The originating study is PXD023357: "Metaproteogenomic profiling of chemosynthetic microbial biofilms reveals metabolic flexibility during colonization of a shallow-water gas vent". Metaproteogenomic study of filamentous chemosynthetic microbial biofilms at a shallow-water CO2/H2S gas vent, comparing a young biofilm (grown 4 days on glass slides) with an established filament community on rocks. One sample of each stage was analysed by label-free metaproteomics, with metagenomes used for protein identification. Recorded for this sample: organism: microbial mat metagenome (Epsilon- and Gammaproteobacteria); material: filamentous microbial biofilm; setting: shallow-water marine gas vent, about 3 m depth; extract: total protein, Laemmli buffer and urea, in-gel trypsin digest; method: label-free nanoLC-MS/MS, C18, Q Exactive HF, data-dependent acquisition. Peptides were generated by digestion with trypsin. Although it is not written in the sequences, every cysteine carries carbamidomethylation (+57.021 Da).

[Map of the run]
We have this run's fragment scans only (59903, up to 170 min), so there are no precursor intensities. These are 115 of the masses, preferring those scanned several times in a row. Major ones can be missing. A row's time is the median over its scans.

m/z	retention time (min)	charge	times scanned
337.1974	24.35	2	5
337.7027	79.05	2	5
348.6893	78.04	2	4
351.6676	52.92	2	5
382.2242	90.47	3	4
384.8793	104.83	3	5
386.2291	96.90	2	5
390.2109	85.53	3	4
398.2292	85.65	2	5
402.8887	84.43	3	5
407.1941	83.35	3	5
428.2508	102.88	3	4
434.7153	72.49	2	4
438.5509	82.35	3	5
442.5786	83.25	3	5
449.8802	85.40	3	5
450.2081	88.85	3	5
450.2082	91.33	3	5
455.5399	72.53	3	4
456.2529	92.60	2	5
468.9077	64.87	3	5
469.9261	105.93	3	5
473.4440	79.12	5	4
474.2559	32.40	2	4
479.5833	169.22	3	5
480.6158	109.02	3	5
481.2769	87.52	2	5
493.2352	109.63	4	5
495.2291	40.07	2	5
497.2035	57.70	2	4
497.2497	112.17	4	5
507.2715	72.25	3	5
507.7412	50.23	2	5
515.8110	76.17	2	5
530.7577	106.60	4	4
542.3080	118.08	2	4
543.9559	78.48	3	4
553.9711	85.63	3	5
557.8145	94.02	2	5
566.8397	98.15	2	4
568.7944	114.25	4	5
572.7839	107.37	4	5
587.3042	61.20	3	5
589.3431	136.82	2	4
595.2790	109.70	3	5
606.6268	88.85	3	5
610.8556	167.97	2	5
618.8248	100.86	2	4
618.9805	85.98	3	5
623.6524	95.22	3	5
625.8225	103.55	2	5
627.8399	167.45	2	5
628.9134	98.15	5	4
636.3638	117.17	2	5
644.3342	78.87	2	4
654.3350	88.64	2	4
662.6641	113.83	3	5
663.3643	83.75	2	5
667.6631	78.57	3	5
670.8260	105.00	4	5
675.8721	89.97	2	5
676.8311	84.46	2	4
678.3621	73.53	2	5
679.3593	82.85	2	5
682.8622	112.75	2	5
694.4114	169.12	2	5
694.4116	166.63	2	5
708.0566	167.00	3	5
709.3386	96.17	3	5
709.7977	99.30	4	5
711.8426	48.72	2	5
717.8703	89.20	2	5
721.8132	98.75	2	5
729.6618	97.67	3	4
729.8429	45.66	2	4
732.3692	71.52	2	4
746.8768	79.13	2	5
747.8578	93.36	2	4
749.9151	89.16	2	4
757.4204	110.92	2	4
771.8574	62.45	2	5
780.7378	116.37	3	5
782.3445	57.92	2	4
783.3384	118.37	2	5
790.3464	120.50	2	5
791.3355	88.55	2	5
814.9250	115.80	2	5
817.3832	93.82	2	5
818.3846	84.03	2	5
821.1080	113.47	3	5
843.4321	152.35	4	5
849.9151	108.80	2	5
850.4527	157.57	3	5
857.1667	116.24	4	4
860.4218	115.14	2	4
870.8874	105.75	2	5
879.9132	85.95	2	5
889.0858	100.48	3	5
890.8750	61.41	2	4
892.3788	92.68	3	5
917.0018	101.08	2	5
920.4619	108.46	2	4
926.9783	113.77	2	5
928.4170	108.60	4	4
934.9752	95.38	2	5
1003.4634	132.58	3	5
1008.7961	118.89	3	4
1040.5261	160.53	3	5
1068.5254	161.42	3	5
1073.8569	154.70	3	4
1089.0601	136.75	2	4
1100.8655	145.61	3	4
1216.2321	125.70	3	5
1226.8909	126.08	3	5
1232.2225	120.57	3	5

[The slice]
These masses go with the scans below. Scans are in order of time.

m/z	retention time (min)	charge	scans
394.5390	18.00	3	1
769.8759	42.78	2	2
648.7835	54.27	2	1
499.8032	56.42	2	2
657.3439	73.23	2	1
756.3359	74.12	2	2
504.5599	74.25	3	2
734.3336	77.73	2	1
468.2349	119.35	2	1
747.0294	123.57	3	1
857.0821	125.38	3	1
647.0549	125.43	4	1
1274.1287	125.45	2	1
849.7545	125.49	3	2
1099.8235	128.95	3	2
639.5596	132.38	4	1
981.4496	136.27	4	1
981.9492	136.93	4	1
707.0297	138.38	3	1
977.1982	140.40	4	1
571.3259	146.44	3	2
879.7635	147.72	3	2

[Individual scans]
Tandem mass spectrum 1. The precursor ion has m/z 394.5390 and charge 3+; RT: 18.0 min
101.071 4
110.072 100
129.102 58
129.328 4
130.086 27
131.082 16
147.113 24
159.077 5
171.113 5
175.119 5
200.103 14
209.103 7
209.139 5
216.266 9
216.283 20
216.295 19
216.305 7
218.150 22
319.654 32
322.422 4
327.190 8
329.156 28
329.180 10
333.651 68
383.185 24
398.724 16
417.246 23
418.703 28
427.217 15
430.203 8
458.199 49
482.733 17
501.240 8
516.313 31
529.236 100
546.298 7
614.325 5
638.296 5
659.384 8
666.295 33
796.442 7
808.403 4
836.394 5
Ion assignments: -
Call: no reliable match

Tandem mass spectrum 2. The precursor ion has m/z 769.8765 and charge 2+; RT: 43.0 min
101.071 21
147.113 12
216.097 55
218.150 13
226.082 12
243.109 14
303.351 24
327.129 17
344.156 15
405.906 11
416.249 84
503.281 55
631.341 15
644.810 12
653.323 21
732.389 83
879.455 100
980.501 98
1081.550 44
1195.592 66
Ion assignments: y1 at 147.113, y2 at 218.150, y4 at 416.249, y5 at 503.281, y6 at 631.341, y7 at 732.389, y8 at 879.455, y9 at 980.501, y10 at 1081.550, y11 at 1195.592, b2 at 216.097, b3 at 344.156, y12-H2O^2+ at 653.323, b3-NH3 at 327.129, int(NQ) at 243.109, imm(Q) at 101.071
Call: TNQNTTFTQSPTAK
Estimated probability: 0.99
Not ruled out: -

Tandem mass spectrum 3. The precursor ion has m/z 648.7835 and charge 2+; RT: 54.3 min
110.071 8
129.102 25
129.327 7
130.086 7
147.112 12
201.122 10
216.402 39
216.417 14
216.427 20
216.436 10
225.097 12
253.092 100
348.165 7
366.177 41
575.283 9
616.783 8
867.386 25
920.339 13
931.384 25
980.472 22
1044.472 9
Ion assignments: y1 at 147.112, y7 at 931.384, y8 at 1044.472, b2 at 253.092, b3 at 366.177, b7 at 920.339, y1-H2O at 129.102, y1-NH3 at 130.086, y5-CH4SO at 575.283, y7-CH4SO at 867.386, y8-CH4SO at 980.472, b3-H2O at 348.165, a2 at 225.097, parent-CH4SO^2+ at 616.783, imm(H) at 110.071
Call: DHLYEM[+15.9949]DVMK
Estimated probability: 0.85
Not ruled out: -

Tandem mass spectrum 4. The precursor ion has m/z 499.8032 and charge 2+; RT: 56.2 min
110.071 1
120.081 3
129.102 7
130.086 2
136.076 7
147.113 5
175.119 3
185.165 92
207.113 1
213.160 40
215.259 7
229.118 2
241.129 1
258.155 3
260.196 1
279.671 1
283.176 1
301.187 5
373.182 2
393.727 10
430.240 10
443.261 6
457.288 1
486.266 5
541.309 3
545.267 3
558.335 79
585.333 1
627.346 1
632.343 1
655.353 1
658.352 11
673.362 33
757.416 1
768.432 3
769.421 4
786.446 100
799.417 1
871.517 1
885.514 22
Ion assignments: y1 at 147.113, y3 at 301.187, y4 at 457.288, y5 at 558.335, y5^2+ at 279.671, y6 at 673.362, y7 at 786.446, y7^2+ at 393.727, y8 at 885.514, y8^2+ at 443.261, b2 at 213.160, y1-H2O at 129.102, y1-NH3 at 130.086, y3-H2O at 283.176, y5-NH3 at 541.309, y6-H2O at 655.353, y7-H2O at 768.432, y7-NH3 at 769.421, a2 at 185.165, int(LD) at 229.118, int(TR) at 258.155, int(DTR) at 373.182, int(LDTR) at 486.266
Call: IVLDTRPGK
Estimated probability: 0.99
Not ruled out: -

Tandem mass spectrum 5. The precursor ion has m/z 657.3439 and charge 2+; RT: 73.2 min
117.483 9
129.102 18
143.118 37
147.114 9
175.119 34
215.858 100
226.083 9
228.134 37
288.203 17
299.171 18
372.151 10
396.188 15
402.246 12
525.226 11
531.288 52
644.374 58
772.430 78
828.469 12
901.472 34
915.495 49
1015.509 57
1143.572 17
Ion assignments: y1 at 175.119, y2 at 288.203, y3 at 402.246, y5 at 644.374, y6 at 772.430, y7 at 901.472, y8 at 1015.509, y10 at 1143.572, b3 at 228.134, b4 at 299.171, b5-NH3 at 396.188, b6-NH3 at 525.226, a2 at 143.118, int(NEQ) at 372.151
Call: GLGANEQVE[+14.0157]NLR
Estimated probability: 0.40
Not ruled out: -

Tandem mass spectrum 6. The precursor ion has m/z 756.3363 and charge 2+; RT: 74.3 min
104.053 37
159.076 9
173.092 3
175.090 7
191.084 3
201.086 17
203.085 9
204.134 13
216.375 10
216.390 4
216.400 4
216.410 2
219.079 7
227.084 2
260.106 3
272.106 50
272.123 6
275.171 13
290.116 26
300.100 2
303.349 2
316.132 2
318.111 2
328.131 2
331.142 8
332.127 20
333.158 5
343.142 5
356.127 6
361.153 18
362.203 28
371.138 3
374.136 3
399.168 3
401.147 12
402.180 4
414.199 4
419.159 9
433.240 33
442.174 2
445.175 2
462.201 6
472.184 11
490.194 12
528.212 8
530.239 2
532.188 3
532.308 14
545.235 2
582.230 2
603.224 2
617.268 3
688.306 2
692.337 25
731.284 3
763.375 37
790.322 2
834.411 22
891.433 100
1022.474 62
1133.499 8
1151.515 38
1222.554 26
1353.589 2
Ion assignments: y2 at 204.134, y3 at 275.171, y4 at 362.203, y5 at 433.240, y6 at 532.308, y7 at 692.337, y8 at 763.375, y9 at 834.411, y10 at 891.433, y11 at 1022.474, y12 at 1151.515, y13 at 1222.554, y14 at 1353.589, b2 at 159.076, b3 at 290.116, b4 at 361.153, b5 at 490.194, y12-H2O at 1133.499, b3-H2O at 272.106, b4-H2O at 343.142, b5-H2O at 472.184, b6-H2O at 603.224, b8-H2O at 731.284, a4 at 333.158, a5 at 462.201, int(AE-CO) at 173.092, int(MA-CO) at 175.090, int(SM-CO) at 191.084, int(AE) at 201.086, int(MA) at 203.085, int(SM) at 219.079, int(CV) at 260.106, int(EMG-H2O) at 300.100, int(EMG) at 318.111, int(ACV) at 331.142, int(MAE) at 332.127, int(AACV) at 402.180, int(SMAE) at 419.159, imm(M) at 104.053
Call: ASMAEMGAACVASAGK
Estimated probability: 0.99
Not ruled out: -

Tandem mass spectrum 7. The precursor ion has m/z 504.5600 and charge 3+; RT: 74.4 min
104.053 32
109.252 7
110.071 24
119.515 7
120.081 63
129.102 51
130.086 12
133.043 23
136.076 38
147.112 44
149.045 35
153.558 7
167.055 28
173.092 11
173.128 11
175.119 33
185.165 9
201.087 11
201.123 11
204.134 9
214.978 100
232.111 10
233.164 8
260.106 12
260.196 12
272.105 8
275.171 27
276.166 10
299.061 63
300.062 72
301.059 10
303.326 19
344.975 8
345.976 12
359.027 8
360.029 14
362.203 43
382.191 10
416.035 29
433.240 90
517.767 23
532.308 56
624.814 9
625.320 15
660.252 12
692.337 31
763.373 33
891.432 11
Same neutral mass as scan 6, at another charge and at about the same time. The peaks in common include scan 6's y2, y3, y4, y5, y6, y7, y8 and y10.
Ion assignments: y1 at 147.112, y2 at 204.134, y3 at 275.171, y4 at 362.203, y5 at 433.240, y6 at 532.308, y7 at 692.337, y8 at 763.373, y8^2+ at 382.191, y10 at 891.432, y1-H2O at 129.102, y1-NH3 at 130.086, y4-NH3^2+ at 173.092, b3-H2O at 272.105, b7-H2O at 660.252, int(MGA) at 260.106, imm(M) at 104.053, imm(C(cam)) at 133.043
Call: ASMAEMGAACVASAGK
Estimated probability: 0.99
Not ruled out: -

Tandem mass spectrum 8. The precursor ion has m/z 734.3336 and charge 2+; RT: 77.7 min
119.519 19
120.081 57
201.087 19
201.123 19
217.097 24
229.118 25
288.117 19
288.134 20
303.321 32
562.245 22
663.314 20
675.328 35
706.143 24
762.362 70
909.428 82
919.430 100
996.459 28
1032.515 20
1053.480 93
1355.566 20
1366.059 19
Ion assignments: y4 at 562.245, y5 at 675.328, y6 at 762.362, y7 at 909.428, y8 at 996.459, y9 at 1053.480, b2 at 229.118, a2 at 201.123, imm(F) at 120.081
Call: LDGEGSFSIEEER
Estimated probability: 0.99
Not ruled out: -

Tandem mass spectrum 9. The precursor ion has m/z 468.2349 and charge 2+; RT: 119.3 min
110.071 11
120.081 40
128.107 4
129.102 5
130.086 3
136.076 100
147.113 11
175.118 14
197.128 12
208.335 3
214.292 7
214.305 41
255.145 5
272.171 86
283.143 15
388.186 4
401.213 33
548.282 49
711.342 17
Ion assignments: y1 at 175.118, y2 at 272.171, y3 at 401.213, y4 at 548.282, y5 at 711.342, b3 at 388.186, y2-NH3 at 255.145, a2 at 197.128, imm(F) at 120.081, imm(Y) at 136.076
Call: [-17.0265]-QLYFEPR
Estimated probability: 0.99
Not ruled out: -

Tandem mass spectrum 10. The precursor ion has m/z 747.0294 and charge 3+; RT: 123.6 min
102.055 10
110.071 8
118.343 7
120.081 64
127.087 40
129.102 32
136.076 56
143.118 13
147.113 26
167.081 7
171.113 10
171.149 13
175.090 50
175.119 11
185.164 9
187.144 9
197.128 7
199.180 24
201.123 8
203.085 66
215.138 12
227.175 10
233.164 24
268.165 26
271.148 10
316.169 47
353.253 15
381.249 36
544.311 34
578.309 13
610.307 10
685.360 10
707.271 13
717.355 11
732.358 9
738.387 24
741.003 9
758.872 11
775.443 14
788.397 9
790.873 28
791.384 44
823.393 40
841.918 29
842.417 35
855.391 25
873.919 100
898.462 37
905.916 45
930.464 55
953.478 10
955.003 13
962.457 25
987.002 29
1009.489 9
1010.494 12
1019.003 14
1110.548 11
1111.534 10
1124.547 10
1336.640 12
Ion assignments: y1 at 175.119, y10^2+ at 610.307, y12^2+ at 717.355, y13^2+ at 790.873, y14^2+ at 855.391, y15^2+ at 905.916, y16^2+ at 962.457, y17^2+ at 1019.003, b2 at 203.085, b3 at 316.169, y10-CH4SO^2+ at 578.309, y12-CH4SO^2+ at 685.360, y13-CH4SO^2+ at 758.872, y14-CH4SO^2+ at 823.393, y15-CH4SO^2+ at 873.919, y16-CH4SO^2+ at 930.464, y17-CH4SO^2+ at 987.002, y17-NH3^2+ at 1010.494, a2 at 175.090, imm(E) at 102.055
Call: AMLLTEM[+15.9949]VDEEVAM[+15.9949]REIAR
Estimated probability: 0.90
Not ruled out: -

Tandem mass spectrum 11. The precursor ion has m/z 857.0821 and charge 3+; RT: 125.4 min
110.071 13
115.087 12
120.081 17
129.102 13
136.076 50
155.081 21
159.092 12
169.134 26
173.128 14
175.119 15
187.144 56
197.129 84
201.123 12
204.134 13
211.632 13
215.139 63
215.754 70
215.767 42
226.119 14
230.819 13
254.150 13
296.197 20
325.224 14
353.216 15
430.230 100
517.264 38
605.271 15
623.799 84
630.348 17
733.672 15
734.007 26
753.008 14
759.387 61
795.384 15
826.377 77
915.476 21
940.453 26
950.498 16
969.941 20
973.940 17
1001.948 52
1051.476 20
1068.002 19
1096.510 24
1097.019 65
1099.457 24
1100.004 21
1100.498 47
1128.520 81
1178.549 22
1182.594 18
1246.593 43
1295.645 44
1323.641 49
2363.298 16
Ion assignments: -
Call: not identified

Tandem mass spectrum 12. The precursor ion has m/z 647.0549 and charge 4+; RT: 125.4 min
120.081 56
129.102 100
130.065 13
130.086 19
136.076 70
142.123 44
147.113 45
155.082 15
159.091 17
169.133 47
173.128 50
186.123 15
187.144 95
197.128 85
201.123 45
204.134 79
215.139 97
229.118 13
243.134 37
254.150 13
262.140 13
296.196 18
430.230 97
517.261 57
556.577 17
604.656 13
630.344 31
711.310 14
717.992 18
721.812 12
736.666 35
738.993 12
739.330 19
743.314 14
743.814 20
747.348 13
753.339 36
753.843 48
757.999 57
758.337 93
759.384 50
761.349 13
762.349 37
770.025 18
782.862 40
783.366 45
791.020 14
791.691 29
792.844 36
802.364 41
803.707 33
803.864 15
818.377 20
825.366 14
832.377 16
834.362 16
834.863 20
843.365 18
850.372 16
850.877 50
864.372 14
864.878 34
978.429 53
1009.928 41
Ion assignments: y1 at 147.113, y2 at 204.134, y4 at 430.230, y5 at 517.261, y6 at 630.344, y14^2+ at 721.812, y16^2+ at 834.362, y19^2+ at 1009.928, b2 at 215.139, y1-H2O at 129.102, y1-NH3 at 130.086, y2-H2O at 186.123, y16-CH4SO^2+ at 802.364, y16-H2O^2+ at 825.366, b2-H2O at 197.128, b3-H2O at 296.196, a2 at 187.144, int(VGP) at 254.150, imm(Y) at 136.076, y16^2+ 13C at 834.863
Call: ITVGPVGYMPQSAPSM[+15.9949]GVELSPEGK with a calcium ion in place of two protons (+37.947 Da); the site is not settled
Estimated probability: 0.35
Not ruled out: -

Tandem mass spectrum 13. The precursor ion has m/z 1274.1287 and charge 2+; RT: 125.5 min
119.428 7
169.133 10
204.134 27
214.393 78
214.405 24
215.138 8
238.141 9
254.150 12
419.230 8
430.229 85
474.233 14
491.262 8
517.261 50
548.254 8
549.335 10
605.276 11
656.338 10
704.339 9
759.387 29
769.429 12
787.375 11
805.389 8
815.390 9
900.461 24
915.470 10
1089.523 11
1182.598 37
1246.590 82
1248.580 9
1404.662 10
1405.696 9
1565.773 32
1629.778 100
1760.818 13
Ion assignments: y2 at 204.134, y4 at 430.229, y5 at 517.261, y7 at 759.387, y9 at 915.470, y12 at 1246.590, y14 at 1404.662, y16 at 1629.778, y16^2+ at 815.390, y17 at 1760.818, b2 at 215.138, y12-CH4SO at 1182.598, y16-CH4SO at 1565.773, b6-H2O at 549.335, b8-H2O at 769.429, b9-H2O at 900.461, int(VGP) at 254.150, int(PVGYM) at 548.254
Call: ITVGPVGYMPQSAPSM[+15.9949]GVELSPEGK
Estimated probability: 0.90
Not ruled out: -

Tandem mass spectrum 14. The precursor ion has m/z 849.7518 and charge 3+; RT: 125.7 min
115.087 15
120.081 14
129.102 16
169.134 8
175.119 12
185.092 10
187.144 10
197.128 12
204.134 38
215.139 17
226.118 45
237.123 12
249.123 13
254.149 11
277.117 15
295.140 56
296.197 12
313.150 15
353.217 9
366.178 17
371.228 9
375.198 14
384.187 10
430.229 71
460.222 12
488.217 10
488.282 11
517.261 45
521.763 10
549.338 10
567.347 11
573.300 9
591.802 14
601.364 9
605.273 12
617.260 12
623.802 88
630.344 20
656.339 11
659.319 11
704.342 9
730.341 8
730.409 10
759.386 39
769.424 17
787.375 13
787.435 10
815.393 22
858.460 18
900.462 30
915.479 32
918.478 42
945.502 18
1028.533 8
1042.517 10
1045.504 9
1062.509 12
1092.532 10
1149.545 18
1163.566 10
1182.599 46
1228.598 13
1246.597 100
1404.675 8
The same neutral mass as scan 13, at another charge and at about the same time. The peaks in common include that scan's y2, y4, y5, y7, y9, y12, y14 and y16^2+.
Ion assignments: y2 at 204.134, y4 at 430.229, y5 at 517.261, y6 at 630.344, y7 at 759.386, y8 at 858.460, y9 at 915.479, y10 at 1062.509, y11 at 1149.545, y12 at 1246.597, y12^2+ at 623.802, y13^2+ at 659.319, y14 at 1404.675, y16^2+ at 815.393, b2 at 215.139, b4 at 371.228, b6 at 567.347, b8 at 787.435, b9 at 918.478, y1-H2O at 129.102, y12-CH4SO at 1182.599, y12-H2O at 1228.598, y12-CH4SO^2+ at 591.802, b2-H2O at 197.128, b3-H2O at 296.197, b4-H2O at 353.217, b6-H2O at 549.338, b8-H2O at 769.424, b9-H2O at 900.462, a2 at 187.144, int(PS) at 185.092, int(PQ) at 226.118, int(VGP) at 254.149, int(PQS-H2O) at 295.140, int(PQS) at 313.150, int(PQSA) at 384.187, int(PSM[+15.9949]GV) at 488.217, int(PSM[+15.9949]GVE) at 617.260
Call: ITVGPVGYMPQSAPSM[+15.9949]GVELSPEGK
Estimated probability: 0.99
Not ruled out: -

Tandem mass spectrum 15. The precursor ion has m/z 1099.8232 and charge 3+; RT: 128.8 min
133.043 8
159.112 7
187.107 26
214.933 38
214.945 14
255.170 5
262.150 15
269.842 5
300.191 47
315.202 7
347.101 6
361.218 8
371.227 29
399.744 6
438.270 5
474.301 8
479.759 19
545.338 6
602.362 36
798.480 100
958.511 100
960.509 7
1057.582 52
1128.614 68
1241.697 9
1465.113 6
Ion assignments: y2 at 262.150, y3 at 361.218, y4 at 474.301, y5 at 545.338, y6 at 602.362, y8 at 798.480, y8^2+ at 399.744, y9 at 958.511, y9^2+ at 479.759, y10 at 1057.582, y11 at 1128.614, y12 at 1241.697, b2 at 187.107, b3 at 300.191, b4 at 371.227, a2 at 159.112, int(CGE) at 347.101, int(PVGAL) at 438.270, imm(C(cam)) at 133.043
Call: SVIAPSN[+0.9840]GTGSTDCSDCGECIAVCPVGALVSR
Estimated probability: 0.85
Not ruled out: -

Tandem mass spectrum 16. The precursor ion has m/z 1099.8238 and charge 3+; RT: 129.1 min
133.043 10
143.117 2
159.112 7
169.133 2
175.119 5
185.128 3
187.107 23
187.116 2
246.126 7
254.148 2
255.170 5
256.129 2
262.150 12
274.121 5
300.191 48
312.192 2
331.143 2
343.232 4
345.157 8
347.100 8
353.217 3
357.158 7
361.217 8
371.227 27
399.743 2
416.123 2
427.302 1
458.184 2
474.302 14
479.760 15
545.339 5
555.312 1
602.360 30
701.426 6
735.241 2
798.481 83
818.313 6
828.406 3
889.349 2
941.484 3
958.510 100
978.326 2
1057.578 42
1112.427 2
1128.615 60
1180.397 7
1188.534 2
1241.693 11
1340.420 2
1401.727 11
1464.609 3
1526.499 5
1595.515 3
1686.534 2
The same precursor as scan 15 and at about the same time. The peaks in common include scan 15's y6, y8, y8^2+, y9, y9^2+, y10, y11 and y12.
Ion assignments: y1 at 175.119, y2 at 262.150, y3 at 361.217, y4 at 474.302, y5 at 545.339, y6 at 602.360, y7 at 701.426, y8 at 798.481, y8^2+ at 399.743, y9 at 958.510, y9^2+ at 479.760, y10 at 1057.578, y11 at 1128.615, y12 at 1241.693, y13 at 1401.727, b2 at 187.107, b3 at 300.191, b4 at 371.227, b6 at 555.312, b9 at 828.406, b13 at 1188.534, y9-NH3 at 941.484, b4-H2O at 353.217, a2 at 159.112, a4 at 343.232, int(IA) at 185.128, int(CI-CO) at 246.126, int(PVG) at 254.148, int(APS) at 256.129, int(CI) at 274.121, int(AVC) at 331.143, int(CIA) at 345.157, int(CGE) at 347.100, int(VCP) at 357.158, int(PSN[+0.9840]GT) at 458.184, imm(C(cam)) at 133.043
Call: SVIAPSN[+0.9840]GTGSTDCSDCGECIAVCPVGALVSR
Estimated probability: 0.90
Not ruled out: -

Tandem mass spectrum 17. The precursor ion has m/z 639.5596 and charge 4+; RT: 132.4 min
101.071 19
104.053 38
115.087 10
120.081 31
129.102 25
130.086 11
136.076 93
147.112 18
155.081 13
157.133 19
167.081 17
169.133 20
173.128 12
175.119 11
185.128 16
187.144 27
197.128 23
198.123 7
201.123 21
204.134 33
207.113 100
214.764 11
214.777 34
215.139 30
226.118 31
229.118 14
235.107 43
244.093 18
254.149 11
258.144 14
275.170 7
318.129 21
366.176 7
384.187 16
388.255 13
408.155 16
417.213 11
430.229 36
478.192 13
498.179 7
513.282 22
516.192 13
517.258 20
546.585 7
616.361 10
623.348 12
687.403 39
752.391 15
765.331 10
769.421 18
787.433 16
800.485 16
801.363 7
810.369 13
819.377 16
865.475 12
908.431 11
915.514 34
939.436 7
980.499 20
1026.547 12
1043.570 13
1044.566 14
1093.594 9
Ion assignments: y1 at 147.112, y2 at 204.134, y4 at 430.229, y5 at 517.258, y9 at 939.436, y16^2+ at 819.377, b2 at 215.139, b8 at 787.433, y1-H2O at 129.102, y1-NH3 at 130.086, y7-H2O at 765.331, y16-H2O^2+ at 810.369, b2-H2O at 197.128, b8-H2O at 769.421, a2 at 187.144, int(VGP) at 254.149, int(TVG) at 258.144, int(PQSA) at 384.187, int(PVGY) at 417.213, imm(Q) at 101.071, imm(M) at 104.053, imm(Y) at 136.076
Call: ITVGPVGYMPQSAPSMGVELSPEGK, carrying an aluminium ion in place of three protons (+23.958 Da) at an undetermined site
Estimated probability: 0.40
Not ruled out: -

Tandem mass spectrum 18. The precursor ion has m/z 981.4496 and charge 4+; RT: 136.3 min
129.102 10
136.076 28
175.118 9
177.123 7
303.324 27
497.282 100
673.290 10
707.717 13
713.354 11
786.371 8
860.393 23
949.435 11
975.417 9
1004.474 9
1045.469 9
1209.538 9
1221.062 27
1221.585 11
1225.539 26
Ion assignments: y1 at 175.118, y5 at 497.282, y7 at 713.354, y8 at 860.393, y10 at 1045.469, y18^2+ at 1004.474, b6 at 673.290, b7 at 786.371, b8 at 949.435, b10 at 1225.539, b21^2+ at 1221.062, imm(Y) at 136.076
Call: TREGNDLYFEMEESNVLDKVALCYGQM[+15.9949]SEPPGAR at M+1
Estimated probability: 0.90
Not ruled out: -

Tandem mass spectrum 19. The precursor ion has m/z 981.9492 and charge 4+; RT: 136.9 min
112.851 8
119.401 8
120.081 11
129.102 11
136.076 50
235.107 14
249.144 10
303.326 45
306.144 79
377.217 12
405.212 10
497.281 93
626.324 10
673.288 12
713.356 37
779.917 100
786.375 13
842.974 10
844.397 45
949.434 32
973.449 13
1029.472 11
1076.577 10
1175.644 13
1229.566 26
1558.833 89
Ion assignments: y5 at 497.281, y5^2+ at 249.144, y6 at 626.324, y7 at 713.356, y8 at 844.397, y10 at 1029.472, b6 at 673.288, b7 at 786.375, b8 at 949.434, imm(F) at 120.081, imm(Y) at 136.076
Call: TREGNDLYFEM[+15.9949]EESN[+0.9840]VLDKVALCYGQMSEPPGAR at M+2
Estimated probability: 0.55
Not ruled out: TREGNDLYFEM[+15.9949]EESNVLDKVALCYGQMSEPPGAR at M+3, probability 0.35

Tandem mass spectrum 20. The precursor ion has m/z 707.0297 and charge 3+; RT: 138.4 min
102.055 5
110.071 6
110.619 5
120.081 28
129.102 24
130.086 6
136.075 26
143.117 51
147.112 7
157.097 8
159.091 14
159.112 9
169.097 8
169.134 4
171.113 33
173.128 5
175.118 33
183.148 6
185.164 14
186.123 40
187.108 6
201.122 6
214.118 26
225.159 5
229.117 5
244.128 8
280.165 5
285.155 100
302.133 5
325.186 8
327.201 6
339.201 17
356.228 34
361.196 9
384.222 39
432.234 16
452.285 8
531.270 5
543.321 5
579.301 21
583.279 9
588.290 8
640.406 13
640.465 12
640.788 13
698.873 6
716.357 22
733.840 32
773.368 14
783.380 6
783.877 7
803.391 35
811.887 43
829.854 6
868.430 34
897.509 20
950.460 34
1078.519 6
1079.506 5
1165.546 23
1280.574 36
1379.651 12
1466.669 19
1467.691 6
Ion assignments: y1 at 175.118, y2 at 361.196, y3 at 432.234, y4 at 579.301, y5 at 716.357, y6 at 803.391, y7 at 950.460, y8 at 1078.519, y9 at 1165.546, y9^2+ at 583.279, y10 at 1280.574, y10^2+ at 640.788, y11 at 1379.651, y12 at 1466.669, y12^2+ at 733.840, y13^2+ at 783.380, y14^2+ at 811.887, y15^2+ at 868.430, b2 at 171.113, b3 at 285.155, b4 at 384.222, a2 at 143.117, a4 at 356.228, int(GV-CO) at 129.102, int(GV) at 157.097, int(VS-CO) at 159.112, int(VS-H2O) at 169.097, int(NV-CO) at 186.123, int(VS) at 187.108, int(NV) at 214.118, int(GVS) at 244.128, int(SVD) at 302.133, int(INV) at 327.201, imm(H) at 110.071, imm(F) at 120.081, imm(W) at 159.091, y13^2+ 13C at 783.877
Call: GINVIGVSVDSQFSHFAWR
Estimated probability: 0.99
Not ruled out: -

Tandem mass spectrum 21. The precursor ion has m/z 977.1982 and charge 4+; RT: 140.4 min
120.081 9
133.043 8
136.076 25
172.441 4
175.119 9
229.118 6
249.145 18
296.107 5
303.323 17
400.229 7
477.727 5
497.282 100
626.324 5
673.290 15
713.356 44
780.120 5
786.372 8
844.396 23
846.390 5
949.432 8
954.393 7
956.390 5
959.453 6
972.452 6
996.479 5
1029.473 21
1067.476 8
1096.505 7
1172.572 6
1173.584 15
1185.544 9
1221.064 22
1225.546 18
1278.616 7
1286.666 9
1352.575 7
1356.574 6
Ion assignments: y1 at 175.119, y4 at 400.229, y5 at 497.282, y5^2+ at 249.145, y6 at 626.324, y7 at 713.356, y8 at 844.396, y9 at 972.452, y10 at 1029.473, y12 at 1352.575, y18^2+ at 996.479, b6 at 673.290, b7 at 786.372, b8 at 949.432, b9 at 1096.505, b10 at 1225.546, b11 at 1356.574, b20^2+ at 1185.544, b21^2+ at 1221.064, y9-H2O^2+ at 477.727, int(DL) at 229.118, imm(F) at 120.081, imm(C(cam)) at 133.043, imm(Y) at 136.076
Call: TREGNDLYFEMEESNVLDKVALCYGQMSEPPGAR
Estimated probability: 0.99
Not ruled out: -

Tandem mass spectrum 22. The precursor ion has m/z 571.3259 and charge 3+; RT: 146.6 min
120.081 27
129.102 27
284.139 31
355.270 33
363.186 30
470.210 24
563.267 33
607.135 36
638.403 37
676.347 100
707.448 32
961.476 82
Ion assignments: y3 at 363.186, y5 at 563.267, y6 at 676.347, y9 at 961.476, b3 at 355.270, b5 at 638.403, y1-H2O at 129.102, int(PW) at 284.139
Call: KLLPWIDGLLEASEK
Estimated probability: 0.90
Not ruled out: -

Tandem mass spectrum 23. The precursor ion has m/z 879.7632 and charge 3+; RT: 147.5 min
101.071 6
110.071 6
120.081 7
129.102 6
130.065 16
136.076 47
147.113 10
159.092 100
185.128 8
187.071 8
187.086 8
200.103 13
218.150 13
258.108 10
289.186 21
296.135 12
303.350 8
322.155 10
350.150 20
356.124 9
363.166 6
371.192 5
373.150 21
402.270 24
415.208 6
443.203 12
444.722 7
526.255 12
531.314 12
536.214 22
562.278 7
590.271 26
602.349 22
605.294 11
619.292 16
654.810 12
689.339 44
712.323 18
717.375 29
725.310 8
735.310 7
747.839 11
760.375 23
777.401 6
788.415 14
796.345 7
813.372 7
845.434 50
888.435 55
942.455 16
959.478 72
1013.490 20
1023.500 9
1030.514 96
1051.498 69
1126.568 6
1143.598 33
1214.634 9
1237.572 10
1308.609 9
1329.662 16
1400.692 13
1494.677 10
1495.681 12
Ion assignments: y1 at 147.113, y2 at 218.150, y3 at 289.186, y4 at 402.270, y5 at 531.314, y6 at 602.349, y7 at 717.375, y8 at 788.415, y9 at 845.434, y10 at 959.478, y11 at 1030.514, y12 at 1143.598, y13 at 1214.634, y14 at 1329.662, y15 at 1400.692, b3 at 296.135, b4 at 443.203, b5 at 590.271, b6 at 689.339, b7 at 760.375, b8 at 888.435, b8^2+ at 444.722, b9 at 1051.498, b9^2+ at 526.255, b10 at 1237.572, b10^2+ at 619.292, b11 at 1308.609, b11^2+ at 654.810, b12^2+ at 712.323, b13 at 1494.677, b13^2+ at 747.839, y1-H2O at 129.102, y10-NH3 at 942.455, y11-NH3 at 1013.490, y12-NH3 at 1126.568, a4 at 415.208, a5 at 562.278, a9 at 1023.500, int(AL) at 185.128, int(AD) at 187.071, int(AQ) at 200.103, int(ADA) at 258.108, int(YW-CO) at 322.155, int(YW) at 350.150, int(AQY) at 363.166, int(ADAL) at 371.192, int(WAD) at 373.150, int(YWAD) at 536.214, imm(Q) at 101.071, imm(H) at 110.071, imm(F) at 120.081, imm(Y) at 136.076, imm(W) at 159.092, b13 13C at 1495.681
Call: ASHFFVAQYWADALANGADAELAAK
Estimated probability: 0.99
Not ruled out: -

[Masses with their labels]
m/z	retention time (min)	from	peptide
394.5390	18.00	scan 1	no label
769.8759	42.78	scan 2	TNQNTTFTQSPTAK
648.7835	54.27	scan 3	DHLYEM[+15.9949]DVMK
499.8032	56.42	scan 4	IVLDTRPGK
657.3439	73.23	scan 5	GLGANEQVE[+14.0157]NLR (only a guess)
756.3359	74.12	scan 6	ASMAEMGAACVASAGK
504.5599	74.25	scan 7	ASMAEMGAACVASAGK
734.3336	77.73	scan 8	LDGEGSFSIEEER
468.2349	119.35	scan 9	[-17.0265]-QLYFEPR
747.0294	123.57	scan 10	AMLLTEM[+15.9949]VDEEVAM[+15.9949]REIAR
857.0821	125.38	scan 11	no label
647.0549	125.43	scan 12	ITVGPVGYMPQSAPSM[+15.9949]GVELSPEGK, carrying a calcium ion in place of two protons (+37.947 Da) at an undetermined site (only a guess)
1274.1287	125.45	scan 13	ITVGPVGYMPQSAPSM[+15.9949]GVELSPEGK
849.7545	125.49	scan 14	ITVGPVGYMPQSAPSM[+15.9949]GVELSPEGK
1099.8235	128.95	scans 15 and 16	SVIAPSN[+0.9840]GTGSTDCSDCGECIAVCPVGALVSR
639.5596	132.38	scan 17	ITVGPVGYMPQSAPSMGVELSPEGK + an aluminium ion in place of three protons (+23.958 Da) (site open) (only a guess)
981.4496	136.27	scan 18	TREGNDLYFEMEESNVLDKVALCYGQM[+15.9949]SEPPGAR at M+1
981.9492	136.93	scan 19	TREGNDLYFEM[+15.9949]EESN[+0.9840]VLDKVALCYGQMSEPPGAR at M+2 (uncertain)
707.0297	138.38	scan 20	GINVIGVSVDSQFSHFAWR
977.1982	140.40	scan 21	TREGNDLYFEMEESNVLDKVALCYGQMSEPPGAR
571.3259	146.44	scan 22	KLLPWIDGLLEASEK
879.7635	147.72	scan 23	ASHFFVAQYWADALANGADAELAAK